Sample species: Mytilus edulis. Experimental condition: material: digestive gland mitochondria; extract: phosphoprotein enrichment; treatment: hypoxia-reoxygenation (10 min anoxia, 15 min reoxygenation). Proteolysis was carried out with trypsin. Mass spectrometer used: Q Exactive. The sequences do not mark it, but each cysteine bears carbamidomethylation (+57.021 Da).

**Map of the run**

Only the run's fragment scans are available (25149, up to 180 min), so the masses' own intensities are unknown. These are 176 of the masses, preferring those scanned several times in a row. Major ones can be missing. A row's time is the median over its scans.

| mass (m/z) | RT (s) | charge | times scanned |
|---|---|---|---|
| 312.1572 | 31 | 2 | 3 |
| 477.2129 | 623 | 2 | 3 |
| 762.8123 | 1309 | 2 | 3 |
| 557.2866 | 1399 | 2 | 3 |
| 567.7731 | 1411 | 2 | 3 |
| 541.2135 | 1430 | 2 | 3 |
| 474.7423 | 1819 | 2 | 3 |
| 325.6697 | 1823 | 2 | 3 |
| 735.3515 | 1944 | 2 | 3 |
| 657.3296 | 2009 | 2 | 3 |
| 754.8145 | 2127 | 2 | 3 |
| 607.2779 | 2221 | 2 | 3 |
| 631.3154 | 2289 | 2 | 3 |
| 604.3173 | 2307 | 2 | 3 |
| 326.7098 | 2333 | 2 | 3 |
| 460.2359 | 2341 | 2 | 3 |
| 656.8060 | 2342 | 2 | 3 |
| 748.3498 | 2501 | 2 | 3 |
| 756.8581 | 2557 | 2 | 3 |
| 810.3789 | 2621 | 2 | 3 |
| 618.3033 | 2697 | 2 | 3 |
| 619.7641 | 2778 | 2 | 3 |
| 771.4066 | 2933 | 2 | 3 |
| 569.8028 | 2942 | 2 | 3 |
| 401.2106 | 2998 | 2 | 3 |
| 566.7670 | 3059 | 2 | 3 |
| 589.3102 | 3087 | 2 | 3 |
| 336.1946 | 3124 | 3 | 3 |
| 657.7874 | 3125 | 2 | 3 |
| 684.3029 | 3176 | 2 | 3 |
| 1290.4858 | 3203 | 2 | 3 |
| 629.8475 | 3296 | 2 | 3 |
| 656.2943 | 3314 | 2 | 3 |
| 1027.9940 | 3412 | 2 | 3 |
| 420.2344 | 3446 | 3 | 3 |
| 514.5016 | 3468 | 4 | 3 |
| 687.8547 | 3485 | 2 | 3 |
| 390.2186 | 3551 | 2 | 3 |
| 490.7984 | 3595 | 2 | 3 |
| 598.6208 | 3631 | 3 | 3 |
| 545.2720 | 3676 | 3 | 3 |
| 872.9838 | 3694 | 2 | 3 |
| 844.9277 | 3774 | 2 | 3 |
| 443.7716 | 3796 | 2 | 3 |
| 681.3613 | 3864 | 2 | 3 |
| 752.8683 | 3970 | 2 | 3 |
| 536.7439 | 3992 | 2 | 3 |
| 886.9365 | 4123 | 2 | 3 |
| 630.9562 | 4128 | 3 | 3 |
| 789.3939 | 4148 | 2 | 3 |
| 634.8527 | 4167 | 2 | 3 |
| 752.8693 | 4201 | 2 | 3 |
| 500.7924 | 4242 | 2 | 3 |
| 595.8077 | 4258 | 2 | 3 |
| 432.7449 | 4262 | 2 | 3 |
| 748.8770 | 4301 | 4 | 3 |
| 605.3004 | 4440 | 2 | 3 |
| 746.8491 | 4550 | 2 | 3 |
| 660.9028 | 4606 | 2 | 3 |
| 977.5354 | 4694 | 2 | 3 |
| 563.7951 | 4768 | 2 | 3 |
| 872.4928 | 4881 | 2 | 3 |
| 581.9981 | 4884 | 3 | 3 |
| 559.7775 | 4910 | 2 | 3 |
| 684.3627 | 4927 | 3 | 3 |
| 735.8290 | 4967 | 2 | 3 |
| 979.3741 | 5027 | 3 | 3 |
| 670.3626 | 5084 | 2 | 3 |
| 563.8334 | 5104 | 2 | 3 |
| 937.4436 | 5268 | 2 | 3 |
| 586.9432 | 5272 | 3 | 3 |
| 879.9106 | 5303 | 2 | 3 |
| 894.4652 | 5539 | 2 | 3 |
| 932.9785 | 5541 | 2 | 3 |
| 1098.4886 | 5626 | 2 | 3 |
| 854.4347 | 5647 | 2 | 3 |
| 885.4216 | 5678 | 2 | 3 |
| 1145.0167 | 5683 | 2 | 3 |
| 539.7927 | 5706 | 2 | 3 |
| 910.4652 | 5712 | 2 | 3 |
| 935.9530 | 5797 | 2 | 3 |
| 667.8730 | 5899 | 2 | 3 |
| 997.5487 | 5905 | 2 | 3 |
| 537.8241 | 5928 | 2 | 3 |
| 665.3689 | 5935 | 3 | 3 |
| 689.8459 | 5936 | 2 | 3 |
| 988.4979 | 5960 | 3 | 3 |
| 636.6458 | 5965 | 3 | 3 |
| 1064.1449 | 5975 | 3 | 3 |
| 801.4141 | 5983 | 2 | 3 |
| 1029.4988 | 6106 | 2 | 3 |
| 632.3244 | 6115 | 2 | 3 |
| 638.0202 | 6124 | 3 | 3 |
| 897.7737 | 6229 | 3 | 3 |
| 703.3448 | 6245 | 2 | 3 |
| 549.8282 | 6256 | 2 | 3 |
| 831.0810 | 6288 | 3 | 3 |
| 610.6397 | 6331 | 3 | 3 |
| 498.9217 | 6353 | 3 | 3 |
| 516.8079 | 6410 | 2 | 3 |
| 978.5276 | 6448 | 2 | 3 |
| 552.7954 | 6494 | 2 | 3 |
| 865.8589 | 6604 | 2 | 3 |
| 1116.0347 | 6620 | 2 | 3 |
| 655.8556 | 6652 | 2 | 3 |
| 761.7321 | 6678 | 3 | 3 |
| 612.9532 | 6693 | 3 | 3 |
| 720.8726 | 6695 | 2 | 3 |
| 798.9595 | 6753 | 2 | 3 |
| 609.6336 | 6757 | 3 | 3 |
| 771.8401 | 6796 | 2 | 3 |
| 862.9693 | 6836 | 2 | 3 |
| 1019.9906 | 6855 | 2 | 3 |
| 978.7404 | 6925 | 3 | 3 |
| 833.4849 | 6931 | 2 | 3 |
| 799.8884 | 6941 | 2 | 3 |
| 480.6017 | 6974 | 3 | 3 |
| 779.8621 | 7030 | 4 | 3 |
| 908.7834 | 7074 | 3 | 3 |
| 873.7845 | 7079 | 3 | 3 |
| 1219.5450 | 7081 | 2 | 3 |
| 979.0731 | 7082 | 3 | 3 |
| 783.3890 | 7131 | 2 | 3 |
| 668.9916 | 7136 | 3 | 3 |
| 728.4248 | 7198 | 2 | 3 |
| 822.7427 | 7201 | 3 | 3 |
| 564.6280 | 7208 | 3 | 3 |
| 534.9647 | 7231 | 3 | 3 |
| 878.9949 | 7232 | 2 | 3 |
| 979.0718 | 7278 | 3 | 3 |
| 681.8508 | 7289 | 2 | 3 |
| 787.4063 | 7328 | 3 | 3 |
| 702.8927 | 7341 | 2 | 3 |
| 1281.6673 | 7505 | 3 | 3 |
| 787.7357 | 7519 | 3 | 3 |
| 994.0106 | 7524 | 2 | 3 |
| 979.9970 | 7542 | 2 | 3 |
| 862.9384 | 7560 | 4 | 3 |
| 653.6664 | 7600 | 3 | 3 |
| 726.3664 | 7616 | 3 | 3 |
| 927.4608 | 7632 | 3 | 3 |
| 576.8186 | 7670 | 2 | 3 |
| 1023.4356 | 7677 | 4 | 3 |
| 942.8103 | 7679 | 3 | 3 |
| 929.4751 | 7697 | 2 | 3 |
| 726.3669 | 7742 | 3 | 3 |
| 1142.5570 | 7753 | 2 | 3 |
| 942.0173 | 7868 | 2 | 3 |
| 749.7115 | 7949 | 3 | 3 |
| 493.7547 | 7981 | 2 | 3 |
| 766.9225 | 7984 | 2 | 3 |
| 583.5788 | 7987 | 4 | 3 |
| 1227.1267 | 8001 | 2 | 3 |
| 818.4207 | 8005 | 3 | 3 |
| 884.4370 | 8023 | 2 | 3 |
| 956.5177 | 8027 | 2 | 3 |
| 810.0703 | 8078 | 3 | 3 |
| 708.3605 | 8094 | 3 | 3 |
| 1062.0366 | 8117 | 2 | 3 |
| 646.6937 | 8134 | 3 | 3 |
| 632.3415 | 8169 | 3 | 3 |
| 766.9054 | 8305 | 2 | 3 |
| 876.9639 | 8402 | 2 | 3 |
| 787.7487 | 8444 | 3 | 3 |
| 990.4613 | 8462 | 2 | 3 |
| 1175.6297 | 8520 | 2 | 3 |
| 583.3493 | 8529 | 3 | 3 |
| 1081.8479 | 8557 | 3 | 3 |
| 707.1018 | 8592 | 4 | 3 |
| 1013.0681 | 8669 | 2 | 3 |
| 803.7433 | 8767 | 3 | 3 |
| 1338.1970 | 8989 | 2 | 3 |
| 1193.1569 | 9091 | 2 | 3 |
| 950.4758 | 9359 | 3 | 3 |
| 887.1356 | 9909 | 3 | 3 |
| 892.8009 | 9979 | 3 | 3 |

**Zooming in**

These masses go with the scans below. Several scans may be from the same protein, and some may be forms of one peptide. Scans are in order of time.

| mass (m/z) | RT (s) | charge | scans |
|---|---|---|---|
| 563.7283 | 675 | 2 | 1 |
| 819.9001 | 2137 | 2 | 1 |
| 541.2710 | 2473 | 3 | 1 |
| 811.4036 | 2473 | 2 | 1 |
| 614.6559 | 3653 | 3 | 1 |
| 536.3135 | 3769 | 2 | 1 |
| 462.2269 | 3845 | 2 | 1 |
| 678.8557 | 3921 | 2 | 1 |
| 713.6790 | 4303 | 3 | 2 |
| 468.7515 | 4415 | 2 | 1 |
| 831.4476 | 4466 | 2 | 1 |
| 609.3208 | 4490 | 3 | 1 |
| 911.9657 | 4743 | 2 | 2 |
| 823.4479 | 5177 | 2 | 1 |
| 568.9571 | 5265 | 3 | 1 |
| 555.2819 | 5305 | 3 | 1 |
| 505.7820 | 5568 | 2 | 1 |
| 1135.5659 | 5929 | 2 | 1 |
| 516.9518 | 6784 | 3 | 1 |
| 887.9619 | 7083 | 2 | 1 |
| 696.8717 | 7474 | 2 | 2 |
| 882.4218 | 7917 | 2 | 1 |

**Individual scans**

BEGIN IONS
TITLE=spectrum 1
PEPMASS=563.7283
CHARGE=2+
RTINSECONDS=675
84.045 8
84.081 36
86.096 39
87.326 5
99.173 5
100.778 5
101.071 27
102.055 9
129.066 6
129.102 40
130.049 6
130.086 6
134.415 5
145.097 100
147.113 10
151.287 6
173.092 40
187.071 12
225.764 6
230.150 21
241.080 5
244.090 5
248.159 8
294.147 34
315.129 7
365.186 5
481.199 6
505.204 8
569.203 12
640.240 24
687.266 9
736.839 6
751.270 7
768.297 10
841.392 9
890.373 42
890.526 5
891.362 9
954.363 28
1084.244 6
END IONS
Leading candidate: TAGEQACDM[Oxidation]K
Probability: 0.99
Protein: ADPGK (MEDL_23858, A0A8S3RU46)
Identified fragments: 145.097 = a2 | 129.102 = y1-H2O | 173.092 = b2 | 84.081 = immonium K-NH3 | 294.147 = y2 | 954.363 = y8 | 101.071 = immonium Q | 640.240 = y5 | 230.150 = y2-CH4SO | 187.071 = int. GE | 569.203 = y4 | 768.297 = y6 | 147.113 = y1 | 102.055 = immonium E | 84.045 = immonium E-H2O | 505.204 = y4-CH4SO | 751.270 = y6-NH3 | 315.129 = int. GEQ | 130.086 = y1-NH3 | 129.066 = int. AG

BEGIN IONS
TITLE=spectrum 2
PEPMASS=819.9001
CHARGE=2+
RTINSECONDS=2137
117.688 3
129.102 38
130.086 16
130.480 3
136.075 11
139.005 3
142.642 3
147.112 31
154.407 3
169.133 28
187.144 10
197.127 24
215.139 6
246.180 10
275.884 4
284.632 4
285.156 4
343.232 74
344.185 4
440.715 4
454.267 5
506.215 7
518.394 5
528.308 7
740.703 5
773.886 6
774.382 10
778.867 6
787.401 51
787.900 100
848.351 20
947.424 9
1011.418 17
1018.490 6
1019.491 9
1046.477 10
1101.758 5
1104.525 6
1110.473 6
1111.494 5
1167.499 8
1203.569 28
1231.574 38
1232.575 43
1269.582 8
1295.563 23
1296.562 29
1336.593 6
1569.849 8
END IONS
Leading candidate: M[Oxidation]RETAENYVGQPVK via the M+1 peak
Probability: 0.99
Protein: DnaK (MEDL_37204, A0A8S3T4L3)
Identified fragments: 787.900 = p-CH4SO(2+) M+1 | 343.232 = y3 | 787.401 = p-CH4SO(2+) | 129.102 = y1-H2O | 147.112 = y1 | 1296.562 = b11 M+1 | 1295.563 = b11 | 848.351 = b7 | 1011.418 = b8 | 130.086 = y1-NH3 | 136.075 = immonium Y | 1046.477 = b9-CH4SO | 246.180 = y2 | 1167.499 = b10 | 506.215 = b8(2+) | 528.308 = y5 | 1110.473 = b9 | 454.267 = y4-NH3 | 285.156 = int. VGQ

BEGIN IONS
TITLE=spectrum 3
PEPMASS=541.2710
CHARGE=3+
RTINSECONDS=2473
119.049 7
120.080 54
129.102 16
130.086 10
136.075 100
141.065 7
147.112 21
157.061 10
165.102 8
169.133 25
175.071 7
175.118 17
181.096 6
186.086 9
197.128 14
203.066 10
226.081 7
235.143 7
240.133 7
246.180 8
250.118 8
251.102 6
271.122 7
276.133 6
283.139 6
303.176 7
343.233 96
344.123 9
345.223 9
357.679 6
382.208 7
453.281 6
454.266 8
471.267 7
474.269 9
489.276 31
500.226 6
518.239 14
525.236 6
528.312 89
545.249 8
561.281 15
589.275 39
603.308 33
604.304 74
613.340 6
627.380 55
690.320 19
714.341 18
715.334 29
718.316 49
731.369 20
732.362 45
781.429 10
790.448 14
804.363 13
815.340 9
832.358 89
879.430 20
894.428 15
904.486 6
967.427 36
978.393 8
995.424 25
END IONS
Leading candidate: MRETAENYVGQPVK
Probability: 0.99
Protein: DnaK (MEDL_37204, A0A8S3T4L3)
Identified fragments: 136.075 = immonium Y | 343.233 = y3 | 832.358 = b7 | 528.312 = y5 | 627.380 = y6 | 718.316 = b6 | 589.275 = b5 | 967.427 = a8 | 603.308 = y11(2+) | 169.133 = int. PV-CO | 995.424 = b8 | 147.112 = y1 | 690.320 = a6 | 129.102 = y1-H2O | 561.281 = a5 | 518.239 = b4 | 197.128 = int. PV | 790.448 = y7 | 804.363 = a7 | 130.086 = y1-NH3 | 186.086 = int. GQ | 815.340 = b7-NH3 | 246.180 = y2 | 978.393 = b8-NH3 | 454.266 = y4-NH3 | 271.122 = b2-NH3 | 382.208 = int. VGQP | 500.226 = b4-H2O | 453.281 = y4-H2O | 283.139 = int. GQP | 904.486 = y8
Apparently also in the isolation window: SDFQDSVQR (2+, m/z 541.25): 175.118 = y1 | 203.066 = b2 | 303.176 = y2 | 489.276 = y4 | 604.304 = y5 | 732.362 = y6 | 879.430 = y7

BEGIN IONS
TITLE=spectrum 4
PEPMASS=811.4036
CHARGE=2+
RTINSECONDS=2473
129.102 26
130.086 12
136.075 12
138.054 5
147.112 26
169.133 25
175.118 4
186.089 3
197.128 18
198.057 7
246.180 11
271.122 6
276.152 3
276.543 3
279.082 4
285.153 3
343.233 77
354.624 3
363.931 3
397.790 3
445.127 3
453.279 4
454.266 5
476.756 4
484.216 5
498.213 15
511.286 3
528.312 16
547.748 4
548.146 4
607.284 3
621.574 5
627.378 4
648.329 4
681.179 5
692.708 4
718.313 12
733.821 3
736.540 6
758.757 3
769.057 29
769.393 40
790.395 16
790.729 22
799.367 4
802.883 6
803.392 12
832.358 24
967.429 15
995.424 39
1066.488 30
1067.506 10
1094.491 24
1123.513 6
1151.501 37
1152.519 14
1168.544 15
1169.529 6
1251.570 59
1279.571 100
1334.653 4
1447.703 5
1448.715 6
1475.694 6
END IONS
The same neutral mass as scan 3, at another charge and at about the same time. Recurring here: scan 3's b6, b7, b8, y1, y2, y3, y5 and y6.
Leading candidate: MRETAENYVGQPVK
Probability: 0.99
Protein: DnaK (MEDL_37204, A0A8S3T4L3)
Identified fragments: 1279.571 = b11 | 343.233 = y3 | 1251.570 = a11 | 995.424 = b8 | 1151.501 = b10 | 1066.488 = a9 | 147.112 = y1 | 129.102 = y1-H2O | 169.133 = int. PV-CO | 832.358 = b7 | 1094.491 = b9 | 197.128 = int. PV | 528.312 = y5 | 967.429 = a8 | 498.213 = b8(2+) | 136.075 = immonium Y | 718.313 = b6 | 130.086 = y1-NH3 | 246.180 = y2 | 1475.694 = b13 | 1448.715 = a13 M+1 | 1123.513 = a10 | 802.883 = p-NH3(2+) | 271.122 = b2-NH3 | 1447.703 = a13 | 454.266 = y4-NH3 | 1334.653 = y12 | 547.748 = b9(2+) | 627.378 = y6 | 453.279 = y4-H2O | 511.286 = y5-NH3 | 285.153 = int. VGQ | 186.089 = int. GQ

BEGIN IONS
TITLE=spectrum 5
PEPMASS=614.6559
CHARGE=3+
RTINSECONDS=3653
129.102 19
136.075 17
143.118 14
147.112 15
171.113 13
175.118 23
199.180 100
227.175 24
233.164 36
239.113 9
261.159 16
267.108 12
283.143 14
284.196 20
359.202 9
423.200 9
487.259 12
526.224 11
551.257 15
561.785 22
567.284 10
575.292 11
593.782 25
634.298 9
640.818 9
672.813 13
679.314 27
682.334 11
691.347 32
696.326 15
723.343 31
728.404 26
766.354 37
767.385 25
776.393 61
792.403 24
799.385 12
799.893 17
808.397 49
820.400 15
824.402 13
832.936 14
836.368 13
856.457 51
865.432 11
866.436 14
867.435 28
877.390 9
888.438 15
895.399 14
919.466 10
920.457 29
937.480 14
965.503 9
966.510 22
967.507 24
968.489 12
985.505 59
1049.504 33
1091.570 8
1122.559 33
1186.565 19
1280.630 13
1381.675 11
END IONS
Leading candidate: LLGLTGTHEQIQQM[Oxidation]TR
Probability: 0.99
Protein: SCO1 (MEDL_19602, A0A8S3REI6)
Identified fragments: 199.180 = a2 | 776.393 = y14-CH4SO(2+) | 985.505 = y8-CH4SO | 856.457 = y7-CH4SO | 808.397 = y14(2+) | 1049.504 = y8 | 1122.559 = y9-CH4SO | 691.347 = y12-CH4SO(2+) | 723.343 = y12(2+) | 920.457 = y7 | 679.314 = y5 | 728.404 = y6-CH4SO | 593.782 = y9(2+) | 227.175 = b2 | 792.403 = y6 | 175.118 = y1 | 561.785 = y9-CH4SO(2+) | 284.196 = b3 | 1186.565 = y9 | 799.893 = y14-NH3(2+) | 551.257 = y4 | 672.813 = y11(2+) | 1280.630 = y11-CH4SO | 487.259 = y4-CH4SO | 799.385 = y14-H2O(2+) | 1381.675 = y12-CH4SO | 359.202 = y3-CH4SO | 640.818 = y11-CH4SO(2+) | 423.200 = y3
Apparently also in the isolation window: SRYPAM[Oxidation]NIEPMAYER (3+, m/z 615.29): 575.292 = b5 | 766.354 = y6 | 836.368 = b7 | 895.399 = y7

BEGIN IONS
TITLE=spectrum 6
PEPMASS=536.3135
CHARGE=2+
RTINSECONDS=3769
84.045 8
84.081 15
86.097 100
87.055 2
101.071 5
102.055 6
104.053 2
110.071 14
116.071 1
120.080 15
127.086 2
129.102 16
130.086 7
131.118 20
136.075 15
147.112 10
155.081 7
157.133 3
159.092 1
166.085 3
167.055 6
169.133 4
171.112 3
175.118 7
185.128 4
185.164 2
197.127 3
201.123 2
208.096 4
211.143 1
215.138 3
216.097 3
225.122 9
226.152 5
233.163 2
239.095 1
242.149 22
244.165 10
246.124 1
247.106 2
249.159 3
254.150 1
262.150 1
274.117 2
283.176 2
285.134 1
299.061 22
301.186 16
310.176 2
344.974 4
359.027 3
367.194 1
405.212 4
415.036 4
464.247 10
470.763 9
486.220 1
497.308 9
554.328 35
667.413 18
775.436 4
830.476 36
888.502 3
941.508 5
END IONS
Leading candidate: IQYIGPVGPK
Probability: 0.99
Protein: ADPGK (MEDL_23858, A0A8S3RU46)
Identified fragments: 86.097 = immonium L/I | 830.476 = y8 | 554.328 = y6 | 242.149 = b2 | 667.413 = y7 | 301.186 = y3 | 129.102 = y1-H2O | 84.081 = immonium K-NH3 | 136.075 = immonium Y | 147.112 = y1 | 244.165 = y2 | 225.122 = b2-NH3 | 497.308 = y5 | 84.045 = immonium Q-NH3 | 130.086 = y1-NH3 | 155.081 = int. GP | 101.071 = immonium Q | 941.508 = y9-NH3 | 226.152 = y2-H2O | 405.212 = b3 | 169.133 = int. PV-CO | 197.127 = int. PV | 249.159 = y5(2+) | 171.112 = int. IG | 283.176 = y3-H2O | 127.086 = int. GP-CO | 254.150 = int. GPV

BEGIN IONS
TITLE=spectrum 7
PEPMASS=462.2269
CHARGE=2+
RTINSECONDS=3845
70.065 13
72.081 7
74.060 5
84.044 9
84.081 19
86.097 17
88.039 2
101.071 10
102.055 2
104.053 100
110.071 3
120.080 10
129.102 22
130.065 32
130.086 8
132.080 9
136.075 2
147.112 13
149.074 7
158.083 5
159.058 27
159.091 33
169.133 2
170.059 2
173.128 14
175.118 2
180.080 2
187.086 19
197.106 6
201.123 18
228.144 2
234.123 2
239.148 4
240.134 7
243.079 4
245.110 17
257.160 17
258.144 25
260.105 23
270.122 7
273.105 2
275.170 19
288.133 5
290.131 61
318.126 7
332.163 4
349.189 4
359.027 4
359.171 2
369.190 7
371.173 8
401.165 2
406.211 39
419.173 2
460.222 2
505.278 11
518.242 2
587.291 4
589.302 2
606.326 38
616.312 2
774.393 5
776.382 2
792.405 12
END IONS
Leading candidate: MWTVMQK
Probability: 0.99
Protein: ATPeF0F (MEDL_62104, A0A8S3V6D8)
Identified fragments: 104.053 = immonium M | 290.131 = a2 | 406.211 = y3 | 606.326 = y5 | 159.091 = immonium W | 258.144 = y2-NH3 | 260.105 = int. MQ | 129.102 = y1-H2O | 84.081 = immonium K-NH3 | 275.170 = y2 | 201.123 = int. TV | 257.160 = y2-H2O | 173.128 = int. TV-CO | 147.112 = y1 | 792.405 = y6 | 505.278 = y4 | 101.071 = immonium Q | 84.044 = immonium Q-NH3 | 130.086 = y1-NH3 | 270.122 = int. WT-H2O | 318.126 = b2 | 72.081 = immonium V | 74.060 = immonium T | 288.133 = int. WT | 774.393 = y6-H2O | 332.163 = int. TVM | 359.171 = int. VMQ | 589.302 = y5-NH3 | 419.173 = b3 | 518.242 = b4 | 401.165 = b3-H2O | 460.222 = int. TVMQ

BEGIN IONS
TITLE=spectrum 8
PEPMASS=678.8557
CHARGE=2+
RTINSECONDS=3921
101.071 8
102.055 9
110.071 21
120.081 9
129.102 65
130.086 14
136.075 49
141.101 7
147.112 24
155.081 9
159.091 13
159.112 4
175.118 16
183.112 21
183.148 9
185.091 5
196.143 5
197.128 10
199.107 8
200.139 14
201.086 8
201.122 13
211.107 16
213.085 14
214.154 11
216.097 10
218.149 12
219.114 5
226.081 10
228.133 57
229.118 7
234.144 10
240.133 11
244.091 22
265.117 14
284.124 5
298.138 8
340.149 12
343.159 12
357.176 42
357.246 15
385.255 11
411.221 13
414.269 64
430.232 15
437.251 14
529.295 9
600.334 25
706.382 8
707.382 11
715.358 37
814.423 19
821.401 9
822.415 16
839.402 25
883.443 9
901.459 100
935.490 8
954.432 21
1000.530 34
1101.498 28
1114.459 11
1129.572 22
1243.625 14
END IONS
Leading candidate: INEVSVDADGPIK
Probability: 0.99
Protein: PDP (MEDL_41789, A0A8S3T5M0)
Identified fragments: 901.459 = y9 | 129.102 = y1-H2O | 414.269 = y4 | 228.133 = b2 | 357.176 = b3 | 715.358 = y7 | 1000.530 = y10 | 600.334 = y6 | 147.112 = y1 | 1129.572 = y11 | 244.091 = int. NE | 814.423 = y8 | 211.107 = b2-NH3 | 357.246 = y3 | 130.086 = y1-NH3 | 200.139 = a2 | 1243.625 = y12 | 201.122 = int. EV-CO | 340.149 = b3-NH3 | 343.159 = int. NEV | 226.081 = int. NE-H2O | 216.097 = int. NE-CO | 883.443 = y9-H2O | 102.055 = immonium E | 529.295 = y5 | 155.081 = int. GP | 229.118 = int. EV

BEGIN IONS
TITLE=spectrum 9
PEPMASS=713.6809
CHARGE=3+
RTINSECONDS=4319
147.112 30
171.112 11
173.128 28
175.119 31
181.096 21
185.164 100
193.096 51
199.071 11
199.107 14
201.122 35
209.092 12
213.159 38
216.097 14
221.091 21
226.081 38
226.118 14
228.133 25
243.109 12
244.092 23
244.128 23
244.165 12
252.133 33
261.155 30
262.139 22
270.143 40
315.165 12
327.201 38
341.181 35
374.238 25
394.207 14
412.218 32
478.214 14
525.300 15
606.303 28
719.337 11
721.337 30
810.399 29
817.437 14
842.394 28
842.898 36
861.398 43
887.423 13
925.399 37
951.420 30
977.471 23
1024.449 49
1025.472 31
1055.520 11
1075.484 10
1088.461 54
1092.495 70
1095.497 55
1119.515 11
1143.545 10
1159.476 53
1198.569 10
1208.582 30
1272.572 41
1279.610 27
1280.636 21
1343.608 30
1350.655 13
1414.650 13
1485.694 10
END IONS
Leading candidate: VINEPTAAALAYGM[Oxidation]DKSEDK
Probability: 0.99
Protein: DnaK (MEDL_37204, A0A8S3T4L3)
Identified fragments: 185.164 = a2 | 1095.497 = y10-CH4SO | 1088.461 = y9 | 1159.476 = y10 | 1024.449 = y9-CH4SO | 1272.572 = y11 | 270.143 = int. PTA | 213.159 = b2 | 327.201 = b3 | 925.399 = y8 | 842.898 = y16(2+) M+1 | 341.181 = int. PTAA | 252.133 = int. PTA-H2O | 412.218 = int. PTAAA | 1343.608 = y12 | 147.112 = y1 | 1208.582 = y11-CH4SO | 721.337 = y6 | 810.399 = y16-CH4SO(2+) | 606.303 = y5 | 842.394 = y16(2+) | 1279.610 = y12-CH4SO | 244.128 = y2-H2O | 262.139 = y2 | 525.300 = int. PTAAAL | 478.214 = y4 | 1414.650 = y13 | 1350.655 = y13-CH4SO | 315.165 = int. TAAA | 1485.694 = y14

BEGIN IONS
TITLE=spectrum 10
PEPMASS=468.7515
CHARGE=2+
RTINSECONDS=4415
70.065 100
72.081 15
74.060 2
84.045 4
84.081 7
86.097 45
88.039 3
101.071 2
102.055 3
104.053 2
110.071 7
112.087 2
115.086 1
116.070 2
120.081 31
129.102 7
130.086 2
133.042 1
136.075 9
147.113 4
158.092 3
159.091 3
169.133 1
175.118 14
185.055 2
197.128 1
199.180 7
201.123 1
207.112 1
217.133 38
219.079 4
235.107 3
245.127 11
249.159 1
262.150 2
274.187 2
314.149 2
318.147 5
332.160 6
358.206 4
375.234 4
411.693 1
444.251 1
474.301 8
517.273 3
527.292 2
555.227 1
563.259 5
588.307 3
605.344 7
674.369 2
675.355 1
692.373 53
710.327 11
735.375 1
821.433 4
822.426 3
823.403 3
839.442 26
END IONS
Leading candidate: PFSMVLSR
Probability: 0.99
Protein: ATPeF0F (MEDL_62104, A0A8S3V6D8)
Identified fragments: 70.065 = immonium P | 692.373 = y6 | 86.097 = immonium L/I | 217.133 = a2 | 120.081 = immonium F | 839.442 = y7 | 72.081 = immonium V | 175.118 = y1 | 245.127 = b2 | 474.301 = y4 | 605.344 = y5 | 332.160 = b3 | 318.147 = int. SMV | 375.234 = y3 | 358.206 = y3-NH3 | 219.079 = int. SM | 821.433 = y7-H2O | 158.092 = y1-NH3 | 235.107 = int. FS | 314.149 = b3-H2O | 112.087 = immonium R-NH3 | 104.053 = immonium M | 674.369 = y6-H2O | 262.150 = y2 | 207.112 = int. FS-CO | 675.355 = b6 | 201.123 = int. LS

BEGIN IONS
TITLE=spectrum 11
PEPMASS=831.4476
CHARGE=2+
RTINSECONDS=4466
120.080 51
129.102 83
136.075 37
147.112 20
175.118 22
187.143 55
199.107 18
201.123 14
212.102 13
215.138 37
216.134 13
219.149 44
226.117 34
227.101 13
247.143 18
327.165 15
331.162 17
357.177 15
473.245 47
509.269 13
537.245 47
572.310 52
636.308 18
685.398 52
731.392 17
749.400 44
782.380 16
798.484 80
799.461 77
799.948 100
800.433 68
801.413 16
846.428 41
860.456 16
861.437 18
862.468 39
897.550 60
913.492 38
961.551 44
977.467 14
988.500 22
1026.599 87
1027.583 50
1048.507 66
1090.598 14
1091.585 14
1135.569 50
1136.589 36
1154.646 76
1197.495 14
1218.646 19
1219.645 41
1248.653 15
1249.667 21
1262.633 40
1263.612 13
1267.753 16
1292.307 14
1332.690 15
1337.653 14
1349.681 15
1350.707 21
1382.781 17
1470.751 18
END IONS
Leading candidate: KSDIQEVILVGGM[Oxidation]TR
Probability: 0.99
Protein: DnaK (MEDL_37204, A0A8S3T4L3)
Identified fragments: 1026.599 = b9 | 798.484 = y8-CH4SO | 1154.646 = y11-CH4SO | 897.550 = y9-CH4SO | 572.310 = b5 | 685.398 = y7-CH4SO | 473.245 = y5-CH4SO | 537.245 = y5 | 749.400 = y7 | 961.551 = y9 | 862.468 = y8 | 913.492 = b8 | 175.118 = y1 | 1218.646 = y11 | 199.107 = b2-NH3 | 1470.751 = b14-NH3 | 636.308 = y6 | 731.392 = y7-H2O | 331.162 = b3 | 357.177 = int. DIQ | 1090.598 = y10 | 216.134 = b2

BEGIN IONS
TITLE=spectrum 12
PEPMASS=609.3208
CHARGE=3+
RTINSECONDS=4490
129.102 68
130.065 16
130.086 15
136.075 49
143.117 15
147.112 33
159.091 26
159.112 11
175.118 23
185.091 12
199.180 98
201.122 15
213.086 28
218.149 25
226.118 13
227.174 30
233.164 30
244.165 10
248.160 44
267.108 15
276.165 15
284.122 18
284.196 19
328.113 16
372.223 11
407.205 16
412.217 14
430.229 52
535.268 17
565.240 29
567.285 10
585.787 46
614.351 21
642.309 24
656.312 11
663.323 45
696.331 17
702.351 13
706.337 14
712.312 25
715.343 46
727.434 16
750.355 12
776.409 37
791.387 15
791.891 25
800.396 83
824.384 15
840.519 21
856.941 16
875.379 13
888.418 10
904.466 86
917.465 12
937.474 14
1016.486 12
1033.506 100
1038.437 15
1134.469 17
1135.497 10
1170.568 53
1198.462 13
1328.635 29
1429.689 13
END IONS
Against scan 5, the neutral mass is about 16.01 Da lighter. Recurring here: scan 5's b2, b3 and y1. Shifted by that mass: that scan's y3 to 407.205, y5 to 663.323, y6 to 776.409, y7 to 904.466, y8 to 1033.506.
Leading candidate: LLGLTGTHEQIQQMTR
Probability: 0.90
Protein: SCO1 (MEDL_19602, A0A8S3REI6)
Identified fragments: 1033.506 = y8 | 199.180 = a2 | 904.466 = y7 | 800.396 = y14(2+) | 1170.568 = y9 | 585.787 = y9(2+) | 715.343 = y12(2+) | 663.323 = y5 | 776.409 = y6 | 227.174 = b2 | 1328.635 = y11 | 791.891 = y14-NH3(2+) | 175.118 = y1 | 284.196 = b3 | 535.268 = y4 | 856.941 = y15(2+) | 407.205 = y3 | 267.108 = int. HE | 791.387 = y14-H2O(2+) | 276.165 = y2 | 706.337 = y12-H2O(2+) | 1429.689 = y12 | 1016.486 = y8-NH3 | 656.312 = y11-NH3(2+)

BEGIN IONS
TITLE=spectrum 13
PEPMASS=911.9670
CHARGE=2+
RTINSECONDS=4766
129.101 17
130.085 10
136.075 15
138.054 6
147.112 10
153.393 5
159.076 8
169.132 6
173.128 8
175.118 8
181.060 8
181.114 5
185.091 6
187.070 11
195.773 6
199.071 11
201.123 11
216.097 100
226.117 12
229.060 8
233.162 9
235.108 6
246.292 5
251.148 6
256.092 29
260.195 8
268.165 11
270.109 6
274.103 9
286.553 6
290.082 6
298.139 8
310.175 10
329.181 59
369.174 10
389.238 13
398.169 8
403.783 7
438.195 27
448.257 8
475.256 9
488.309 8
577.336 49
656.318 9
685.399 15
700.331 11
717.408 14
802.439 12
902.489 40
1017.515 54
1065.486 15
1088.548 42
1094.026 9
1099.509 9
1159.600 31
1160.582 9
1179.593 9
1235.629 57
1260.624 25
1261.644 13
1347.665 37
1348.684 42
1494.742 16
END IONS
Leading candidate: SQIFSTAADGQTQVEIK
Probability: 0.99
Protein: DnaK (MEDL_37204, A0A8S3T4L3)
Identified fragments: 216.097 = b2 | 329.181 = b3 | 1017.515 = y9 | 1088.548 = y10 | 902.489 = y8 | 1347.665 = y13 | 1159.600 = y11 | 1260.624 = y12 | 129.101 = y1-H2O | 1494.742 = y14 | 717.408 = y6 | 389.238 = y3 | 199.071 = b2-NH3 | 187.070 = int. AD | 147.112 = y1 | 130.085 = y1-NH3 | 260.195 = y2 | 159.076 = int. AD-CO | 488.309 = y4 | 235.108 = int. FS

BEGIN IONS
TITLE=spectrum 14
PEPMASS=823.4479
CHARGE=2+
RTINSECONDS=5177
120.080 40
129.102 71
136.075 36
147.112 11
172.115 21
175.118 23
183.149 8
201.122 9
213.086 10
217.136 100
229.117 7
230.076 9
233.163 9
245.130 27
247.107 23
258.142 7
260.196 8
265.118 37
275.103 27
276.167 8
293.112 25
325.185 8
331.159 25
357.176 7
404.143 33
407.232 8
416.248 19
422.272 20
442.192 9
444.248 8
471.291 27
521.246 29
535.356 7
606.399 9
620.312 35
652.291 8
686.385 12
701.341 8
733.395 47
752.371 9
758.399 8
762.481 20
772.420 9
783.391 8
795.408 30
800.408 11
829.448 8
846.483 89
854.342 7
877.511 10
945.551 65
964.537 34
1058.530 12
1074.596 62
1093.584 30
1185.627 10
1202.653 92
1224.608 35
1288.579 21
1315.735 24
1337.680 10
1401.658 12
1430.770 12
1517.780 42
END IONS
Against scan 11, this peptide measures about 16.00 Da lighter. Recurring here: that scan's b3 and y1. Moved by the same mass: scan 11's y5 to 521.246, y6 to 620.312, y7 to 733.395, y8 to 846.483, y9 to 945.551.
Leading candidate: KSDIQEVILVGGMTR
Probability: 0.99
Protein: DnaK (MEDL_37204, A0A8S3T4L3)
Identified fragments: 1202.653 = y11 | 846.483 = y8 | 945.551 = y9 | 1074.596 = y10 | 733.395 = y7 | 1517.780 = y14 | 620.312 = y6 | 521.246 = y5 | 331.159 = b3 | 1315.735 = y12 | 175.118 = y1 | 416.248 = a4 | 1430.770 = y13 | 800.408 = b7 | 1185.627 = y11-NH3 | 201.122 = int. DI-CO | 772.420 = a7 | 701.341 = b6 | 276.167 = y2 | 783.391 = b7-NH3 | 444.248 = b4 | 829.448 = y8-NH3 | 229.117 = int. DI | 357.176 = int. DIQ
Apparently also in the isolation window: EYEMESDGVALFKK (2+, m/z 823.39): 147.112 = y1 | 293.112 = b2 | 422.272 = y3 | 535.356 = y4 | 606.399 = y5 | 762.481 = y7 | 877.511 = y8 | 964.537 = y9 | 1093.584 = y10

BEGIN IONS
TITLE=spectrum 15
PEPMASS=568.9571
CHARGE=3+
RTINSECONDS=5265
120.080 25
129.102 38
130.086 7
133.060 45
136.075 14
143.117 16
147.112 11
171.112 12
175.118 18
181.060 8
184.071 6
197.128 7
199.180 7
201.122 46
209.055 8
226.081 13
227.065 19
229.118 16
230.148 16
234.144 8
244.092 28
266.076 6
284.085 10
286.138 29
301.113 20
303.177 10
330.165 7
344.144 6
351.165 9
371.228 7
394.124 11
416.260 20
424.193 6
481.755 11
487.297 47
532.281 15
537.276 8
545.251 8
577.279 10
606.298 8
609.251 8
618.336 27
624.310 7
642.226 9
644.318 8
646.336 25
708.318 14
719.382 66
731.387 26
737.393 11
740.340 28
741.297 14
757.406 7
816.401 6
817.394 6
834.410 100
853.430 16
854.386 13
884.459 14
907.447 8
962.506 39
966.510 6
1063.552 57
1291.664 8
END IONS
Leading candidate: DQGIDITKDTMALQR
Probability: 0.99
Protein: DnaK (MEDL_37204, A0A8S3T4L3)
Identified fragments: 834.410 = y7 | 719.382 = y6 | 1063.552 = y9 | 487.297 = y4 | 201.122 = int. ID-CO | 962.506 = y8 | 286.138 = int. GID | 244.092 = b2 | 618.336 = y5 | 731.387 = y13(2+) | 646.336 = y11(2+) | 301.113 = b3 | 416.260 = y3 | 227.065 = b2-NH3 | 175.118 = y1 | 853.430 = b8-H2O | 230.148 = int. TK | 143.117 = int. GI-CO | 229.118 = int. ID | 532.281 = y9(2+) | 226.081 = b2-H2O | 171.112 = int. GI | 481.755 = y8(2+) | 303.177 = y2 | 284.085 = b3-NH3 | 1291.664 = y11 | 330.165 = int. DIT | 816.401 = y7-H2O
Apparently also in the isolation window: DNGM[Oxidation]HAVIIYDDLSK (3+, m/z 569.61): 147.112 = y1 | 234.144 = y2 | 577.279 = y5 | 642.226 = b6 | 740.340 = y6 | 741.297 = b7 | 966.510 = y8

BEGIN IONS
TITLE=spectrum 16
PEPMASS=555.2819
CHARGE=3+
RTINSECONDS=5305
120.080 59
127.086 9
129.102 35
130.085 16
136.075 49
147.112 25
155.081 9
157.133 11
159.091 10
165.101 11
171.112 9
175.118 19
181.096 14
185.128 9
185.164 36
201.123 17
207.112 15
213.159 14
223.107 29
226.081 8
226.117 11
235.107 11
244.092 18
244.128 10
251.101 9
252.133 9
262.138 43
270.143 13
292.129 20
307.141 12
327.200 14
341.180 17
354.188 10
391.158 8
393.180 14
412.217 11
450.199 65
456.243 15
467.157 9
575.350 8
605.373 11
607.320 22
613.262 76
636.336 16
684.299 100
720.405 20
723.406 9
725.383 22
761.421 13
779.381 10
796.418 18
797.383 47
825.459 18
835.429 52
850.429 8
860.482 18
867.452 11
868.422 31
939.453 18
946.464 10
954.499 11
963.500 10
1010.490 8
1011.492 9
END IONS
Against scan 9, this peptide measures about 475.20 Da lighter. Shared peaks include that scan's b2, b3, y1 and y2. Shifted by that mass: scan 9's y8 to 450.199 (y4 here), y9 to 613.262 (y5 here), y11 to 797.383 (y7 here), y12 to 868.422 (y8 here), y13 to 939.453 (y9 here).
Leading candidate: VINEPTAAALAYGMDK
Probability: 0.99
Protein: DnaK (MEDL_37204, A0A8S3T4L3)
Identified fragments: 684.299 = y6 | 613.262 = y5 | 450.199 = y4 | 136.075 = immonium Y | 797.383 = y7 | 262.138 = y2 | 185.164 = a2 | 129.102 = y1-H2O | 868.422 = y8 | 147.112 = y1 | 725.383 = b7 | 292.129 = int. AYG | 244.092 = int. NE | 796.418 = b8 | 939.453 = y9 | 341.180 = int. PTAA | 636.336 = b6-H2O | 130.085 = y1-NH3 | 207.112 = int. AY-CO | 456.243 = b4 | 213.159 = b2 | 327.200 = b3 | 393.180 = y3 | 270.143 = int. PTA | 157.133 = int. AL-CO | 867.452 = b9 | 412.217 = int. PTAAA | 235.107 = int. AY | 244.128 = y2-H2O | 963.500 = b10-NH3 | 252.133 = int. PTA-H2O | 185.128 = int. AL | 1011.492 = y10 M+1 | 467.157 = int. YGMD | 226.081 = int. NE-H2O | 850.429 = b9-NH3 | 1010.490 = y10

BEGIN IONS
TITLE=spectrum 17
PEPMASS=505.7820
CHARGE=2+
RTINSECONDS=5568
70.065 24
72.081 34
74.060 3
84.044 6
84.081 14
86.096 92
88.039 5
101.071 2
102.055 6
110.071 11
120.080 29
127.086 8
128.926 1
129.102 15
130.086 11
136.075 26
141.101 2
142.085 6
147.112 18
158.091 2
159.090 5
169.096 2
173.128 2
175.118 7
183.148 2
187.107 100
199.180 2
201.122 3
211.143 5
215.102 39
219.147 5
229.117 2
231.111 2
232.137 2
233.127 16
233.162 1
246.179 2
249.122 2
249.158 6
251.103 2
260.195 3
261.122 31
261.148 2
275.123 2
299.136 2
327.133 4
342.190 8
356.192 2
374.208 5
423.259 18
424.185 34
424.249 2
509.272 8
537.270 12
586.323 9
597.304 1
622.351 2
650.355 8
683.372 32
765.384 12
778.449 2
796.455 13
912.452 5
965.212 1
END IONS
Leading candidate: DVLPYYLK
Probability: 0.99
Protein: a variant or close relative of Glucose-methanol-choline oxidoreductase N-terminal domain-containing protein (MEDL_35632, A0A8S3SV29)
Identified fragments: 187.107 = a2 | 86.096 = immonium L/I | 215.102 = b2 | 424.185 = int. PYY | 72.081 = immonium V | 683.372 = y5 | 261.122 = int. PY | 136.075 = immonium Y | 70.065 = immonium P | 423.259 = y3 | 147.112 = y1 | 233.127 = int. PY-CO | 129.102 = y1-H2O | 84.081 = immonium K-NH3 | 796.455 = y6 | 537.270 = int. LPYY | 130.086 = y1-NH3 | 586.323 = y4 | 342.190 = y5(2+) | 374.208 = int. LPY | 88.039 = a1 | 211.143 = int. LP | 327.133 = int. YY | 260.195 = y2 | 183.148 = int. LP-CO | 299.136 = int. YY-CO

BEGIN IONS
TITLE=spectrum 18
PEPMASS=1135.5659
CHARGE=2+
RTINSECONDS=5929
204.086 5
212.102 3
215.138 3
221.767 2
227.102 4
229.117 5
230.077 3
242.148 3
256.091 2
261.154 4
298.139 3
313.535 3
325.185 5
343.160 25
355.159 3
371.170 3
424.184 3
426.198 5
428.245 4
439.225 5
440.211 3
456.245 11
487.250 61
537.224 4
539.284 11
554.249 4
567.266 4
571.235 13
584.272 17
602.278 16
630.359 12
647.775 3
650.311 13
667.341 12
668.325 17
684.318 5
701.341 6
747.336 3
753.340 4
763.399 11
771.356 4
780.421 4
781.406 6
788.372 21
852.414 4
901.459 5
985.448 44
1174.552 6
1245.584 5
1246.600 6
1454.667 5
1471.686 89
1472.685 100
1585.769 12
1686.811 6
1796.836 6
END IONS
Leading candidate: LDNLQTIPEAGSEISVDPEGGK via the M+1 peak
Probability: 0.99
Protein: Uncharacterized protein (MEDL_59639, A0A8S3V066)
Identified fragments: 1472.685 = y15 M+1 | 1471.686 = y15 | 487.250 = y5 | 343.160 = b3 | 788.372 = y8 | 584.272 = y6-H2O | 668.325 = b6-NH3 | 602.278 = y6 | 571.235 = int. PEAGSE | 667.341 = b6-H2O | 456.245 = b4 | 1174.552 = y12 | 781.406 = b7-NH3 | 701.341 = y7 | 1796.836 = y18-NH3 | 1454.667 = y15-NH3 | 229.117 = b2 | 684.318 = y7-NH3 | 1245.584 = y13 | 901.459 = y9 | 771.356 = y8-NH3 | 261.154 = y3 | 780.421 = b7-H2O | 227.102 = int. PE | 355.159 = int. PEAG | 298.139 = int. PEA | 215.138 = int. TI | 242.148 = int. LQ | 230.077 = int. DN

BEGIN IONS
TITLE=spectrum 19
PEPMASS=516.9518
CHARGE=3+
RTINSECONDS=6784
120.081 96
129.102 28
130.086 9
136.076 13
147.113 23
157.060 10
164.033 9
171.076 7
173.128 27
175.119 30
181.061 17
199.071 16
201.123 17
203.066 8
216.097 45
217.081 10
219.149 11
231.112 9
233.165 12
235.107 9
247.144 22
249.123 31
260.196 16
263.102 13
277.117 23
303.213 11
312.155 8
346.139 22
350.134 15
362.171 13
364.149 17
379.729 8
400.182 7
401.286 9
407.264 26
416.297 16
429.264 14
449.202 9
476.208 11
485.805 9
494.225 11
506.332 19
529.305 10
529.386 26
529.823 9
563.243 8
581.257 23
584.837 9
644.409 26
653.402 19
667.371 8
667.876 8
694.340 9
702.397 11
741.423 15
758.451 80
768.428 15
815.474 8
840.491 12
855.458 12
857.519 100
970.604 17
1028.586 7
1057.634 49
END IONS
Leading candidate: SQFESIVNDLIKR
Probability: 0.99
Protein: DnaK (MEDL_37204, A0A8S3T4L3)
Identified fragments: 857.519 = y7 | 120.081 = immonium F | 758.451 = y6 | 1057.634 = y9 | 216.097 = b2 | 249.123 = int. FE-CO | 175.119 = y1 | 173.128 = int. SI-CO | 529.386 = y4 | 644.409 = y5 | 277.117 = int. FE | 346.139 = b3-NH3 | 364.149 = int. FES | 201.123 = int. SI | 970.604 = y8 | 416.297 = y3 | 199.071 = b2-NH3 | 741.423 = y6-NH3 | 429.264 = y7(2+) | 840.491 = y7-NH3 | 303.213 = y2 | 217.081 = int. ES | 485.805 = y8(2+) | 584.837 = y10-H2O(2+) | 379.729 = y6(2+) | 667.876 = y11(2+) M+1 | 667.371 = y11(2+)

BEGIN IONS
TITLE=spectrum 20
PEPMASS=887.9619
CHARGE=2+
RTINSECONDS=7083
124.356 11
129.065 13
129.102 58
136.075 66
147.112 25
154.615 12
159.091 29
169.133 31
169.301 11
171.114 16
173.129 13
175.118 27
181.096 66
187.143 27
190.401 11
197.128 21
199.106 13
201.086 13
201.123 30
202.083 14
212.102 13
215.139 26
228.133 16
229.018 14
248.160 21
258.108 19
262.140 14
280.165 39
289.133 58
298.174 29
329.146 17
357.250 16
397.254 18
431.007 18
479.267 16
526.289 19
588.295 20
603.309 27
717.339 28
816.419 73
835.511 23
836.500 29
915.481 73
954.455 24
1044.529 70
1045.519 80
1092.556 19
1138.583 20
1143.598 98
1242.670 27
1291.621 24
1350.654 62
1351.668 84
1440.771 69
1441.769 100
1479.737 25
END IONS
Leading candidate: WFPTVVEVVNPTETR via the M+1 peak
Probability: 0.99
Protein: ADPGK (MEDL_23858, A0A8S3RU46)
Identified fragments: 1441.769 = y13 M+1 | 1143.598 = y10 | 816.419 = y7 | 915.481 = y8 | 1044.529 = y9 | 1440.771 = y13 | 280.165 = int. PTV-H2O | 159.091 = immonium W | 298.174 = int. PTV | 175.118 = y1 | 603.309 = y5 | 1242.670 = y11 | 526.289 = int. PTVVE

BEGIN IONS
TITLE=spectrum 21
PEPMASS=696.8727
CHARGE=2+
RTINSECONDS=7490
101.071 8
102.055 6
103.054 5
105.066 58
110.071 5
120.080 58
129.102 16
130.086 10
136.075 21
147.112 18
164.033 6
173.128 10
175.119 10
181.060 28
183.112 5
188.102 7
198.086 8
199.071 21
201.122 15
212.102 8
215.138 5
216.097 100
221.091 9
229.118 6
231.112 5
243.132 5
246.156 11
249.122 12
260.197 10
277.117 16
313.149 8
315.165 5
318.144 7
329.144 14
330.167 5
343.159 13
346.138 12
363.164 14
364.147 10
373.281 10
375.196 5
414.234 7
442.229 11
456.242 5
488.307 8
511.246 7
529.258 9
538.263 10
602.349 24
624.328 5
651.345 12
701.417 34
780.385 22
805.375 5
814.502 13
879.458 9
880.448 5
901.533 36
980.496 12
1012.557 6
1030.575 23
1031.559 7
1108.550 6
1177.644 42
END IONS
Compared with scan 19, the neutral mass is about 156.10 Da lighter. The peaks in common include scan 19's b2. Shifted by that mass: that scan's y2 to 147.112 (y1 here), y3 to 260.197 (y2 here), y4 to 373.281 (y3 here), y5 to 488.307 (y4 here), y6 to 602.349 (y5 here).
Leading candidate: SQFESIVNDLIK
Probability: 0.99
Protein: DnaK (MEDL_37204, A0A8S3T4L3)
Identified fragments: 216.097 = b2 | 120.080 = immonium F | 1177.644 = y10 | 901.533 = y8 | 701.417 = y6 | 602.349 = y5 | 1030.575 = y9 | 199.071 = b2-NH3 | 147.112 = y1 | 129.102 = y1-H2O | 277.117 = int. FE | 201.122 = int. SI | 329.144 = int. VND | 363.164 = b3 | 814.502 = y7 | 343.159 = int. NDL | 346.138 = b3-NH3 | 249.122 = int. FE-CO | 442.229 = int. IVND | 373.281 = y3 | 173.128 = int. SI-CO | 130.086 = y1-NH3 | 260.197 = y2 | 364.147 = int. FES | 488.307 = y4 | 198.086 = b2-H2O | 101.071 = immonium Q | 188.102 = a2 | 414.234 = int. SIVN | 229.118 = int. DL | 102.055 = immonium E | 1012.557 = y9-H2O | 330.167 = int. ESI | 456.242 = int. NDLI | 183.112 = int. SI-H2O

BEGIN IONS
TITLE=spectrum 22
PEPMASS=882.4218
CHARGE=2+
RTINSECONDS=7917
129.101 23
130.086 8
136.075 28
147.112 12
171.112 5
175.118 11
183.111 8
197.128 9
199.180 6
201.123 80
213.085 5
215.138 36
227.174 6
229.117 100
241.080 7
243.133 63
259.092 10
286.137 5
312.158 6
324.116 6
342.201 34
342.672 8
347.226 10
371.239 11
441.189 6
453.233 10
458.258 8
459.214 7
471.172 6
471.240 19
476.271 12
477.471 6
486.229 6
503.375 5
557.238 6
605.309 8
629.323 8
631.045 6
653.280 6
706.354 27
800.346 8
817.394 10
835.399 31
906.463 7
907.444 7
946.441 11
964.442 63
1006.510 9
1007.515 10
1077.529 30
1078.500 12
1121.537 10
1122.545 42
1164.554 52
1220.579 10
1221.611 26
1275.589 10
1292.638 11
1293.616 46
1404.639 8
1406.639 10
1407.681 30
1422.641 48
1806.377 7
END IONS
Leading candidate: DLLEESLEETEETVK
Probability: 0.99
Protein: Uncharacterized protein (MEDL_59639, A0A8S3V066)
Identified fragments: 229.117 = b2 | 201.123 = a2 | 964.442 = y8 | 243.133 = int. LE | 1164.554 = y10 | 1422.641 = y12 | 1293.616 = y11 | 215.138 = int. LE-CO | 342.201 = b3 | 835.399 = y7 | 1077.529 = y9 | 706.354 = y6 | 129.101 = y1-H2O | 471.240 = b4 | 147.112 = y1 | 476.271 = y4 | 946.441 = y8-H2O | 1275.589 = y11-H2O | 259.092 = int. EE | 817.394 = y7-H2O | 453.233 = b4-H2O | 347.226 = y3 | 130.086 = y1-NH3 | 458.258 = y4-H2O | 1404.639 = y12-H2O | 605.309 = y5 | 241.080 = int. EE-H2O | 227.174 = int. LL | 199.180 = int. LL-CO

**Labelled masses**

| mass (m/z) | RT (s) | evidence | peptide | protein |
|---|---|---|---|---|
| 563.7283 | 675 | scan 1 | TAGEQACDM[Oxidation]K | ADPGK (A0A8S3RU46) |
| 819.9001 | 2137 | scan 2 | M[Oxidation]RETAENYVGQPVK via the M+1 peak | DnaK (A0A8S3T4L3) |
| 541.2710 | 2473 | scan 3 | MRETAENYVGQPVK | DnaK (A0A8S3T4L3) |
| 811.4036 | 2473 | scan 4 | MRETAENYVGQPVK | DnaK (A0A8S3T4L3) |
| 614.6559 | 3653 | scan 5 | LLGLTGTHEQIQQM[Oxidation]TR | SCO1 (A0A8S3REI6) |
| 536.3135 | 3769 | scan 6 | IQYIGPVGPK | ADPGK (A0A8S3RU46) |
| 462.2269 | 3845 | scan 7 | MWTVMQK | ATPeF0F (A0A8S3V6D8) |
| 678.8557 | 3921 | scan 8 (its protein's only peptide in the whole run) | INEVSVDADGPIK | PDP (A0A8S3T5M0) (rests on one peptide) |
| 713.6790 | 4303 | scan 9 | VINEPTAAALAYGM[Oxidation]DKSEDK | DnaK (A0A8S3T4L3) |
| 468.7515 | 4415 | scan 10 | PFSMVLSR | ATPeF0F (A0A8S3V6D8) |
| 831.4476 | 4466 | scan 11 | KSDIQEVILVGGM[Oxidation]TR | DnaK (A0A8S3T4L3) |
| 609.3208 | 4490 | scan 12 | LLGLTGTHEQIQQMTR | SCO1 (A0A8S3REI6) |
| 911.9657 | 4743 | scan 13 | SQIFSTAADGQTQVEIK | DnaK (A0A8S3T4L3) |
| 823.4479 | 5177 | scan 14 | KSDIQEVILVGGMTR | DnaK (A0A8S3T4L3) |
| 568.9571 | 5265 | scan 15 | DQGIDITKDTMALQR | DnaK (A0A8S3T4L3) |
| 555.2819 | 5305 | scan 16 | VINEPTAAALAYGMDK | DnaK (A0A8S3T4L3) |
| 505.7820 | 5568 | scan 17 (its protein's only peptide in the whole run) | DVLPYYLK | a variant or close relative of Glucose-methanol-choline oxidoreductase N-terminal domain-containing protein (A0A8S3SV29) (rests on one peptide) |
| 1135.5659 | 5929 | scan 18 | LDNLQTIPEAGSEISVDPEGGK via the M+1 peak | Uncharacterized protein (A0A8S3V066) |
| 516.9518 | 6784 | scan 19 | SQFESIVNDLIKR | DnaK (A0A8S3T4L3) |
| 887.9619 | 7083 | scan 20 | WFPTVVEVVNPTETR via the M+1 peak | ADPGK (A0A8S3RU46) |
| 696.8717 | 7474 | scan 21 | SQFESIVNDLIK | DnaK (A0A8S3T4L3) |
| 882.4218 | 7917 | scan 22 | DLLEESLEETEETVK | Uncharacterized protein (A0A8S3V066) |

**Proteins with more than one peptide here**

- Scans 1, 6 and 20: 3 peptides of ADPGK (MEDL_23858, A0A8S3RU46). These scans cover residues 22-36, 156-165 and 391-400 of its 479 residues.
- Scans 2, 3, 4, 9, 11, 13, 14, 15, 16, 19 and 21: 8 peptides of DnaK (MEDL_37204, A0A8S3T4L3). These scans cover residues 172-185, 217-236, 291-305, 347-359, 375-389 and 467-483 of its 697 residues.
- Scans 7 and 10: 2 peptides of ATPeF0F (MEDL_62104, A0A8S3V6D8). These scans cover residues 145-152 and 154-160 of its 199 residues.
- Scans 18 and 22: 2 peptides of Uncharacterized protein (MEDL_59639, A0A8S3V066). These scans cover residues 31-45 and 151-172 of its 276 residues.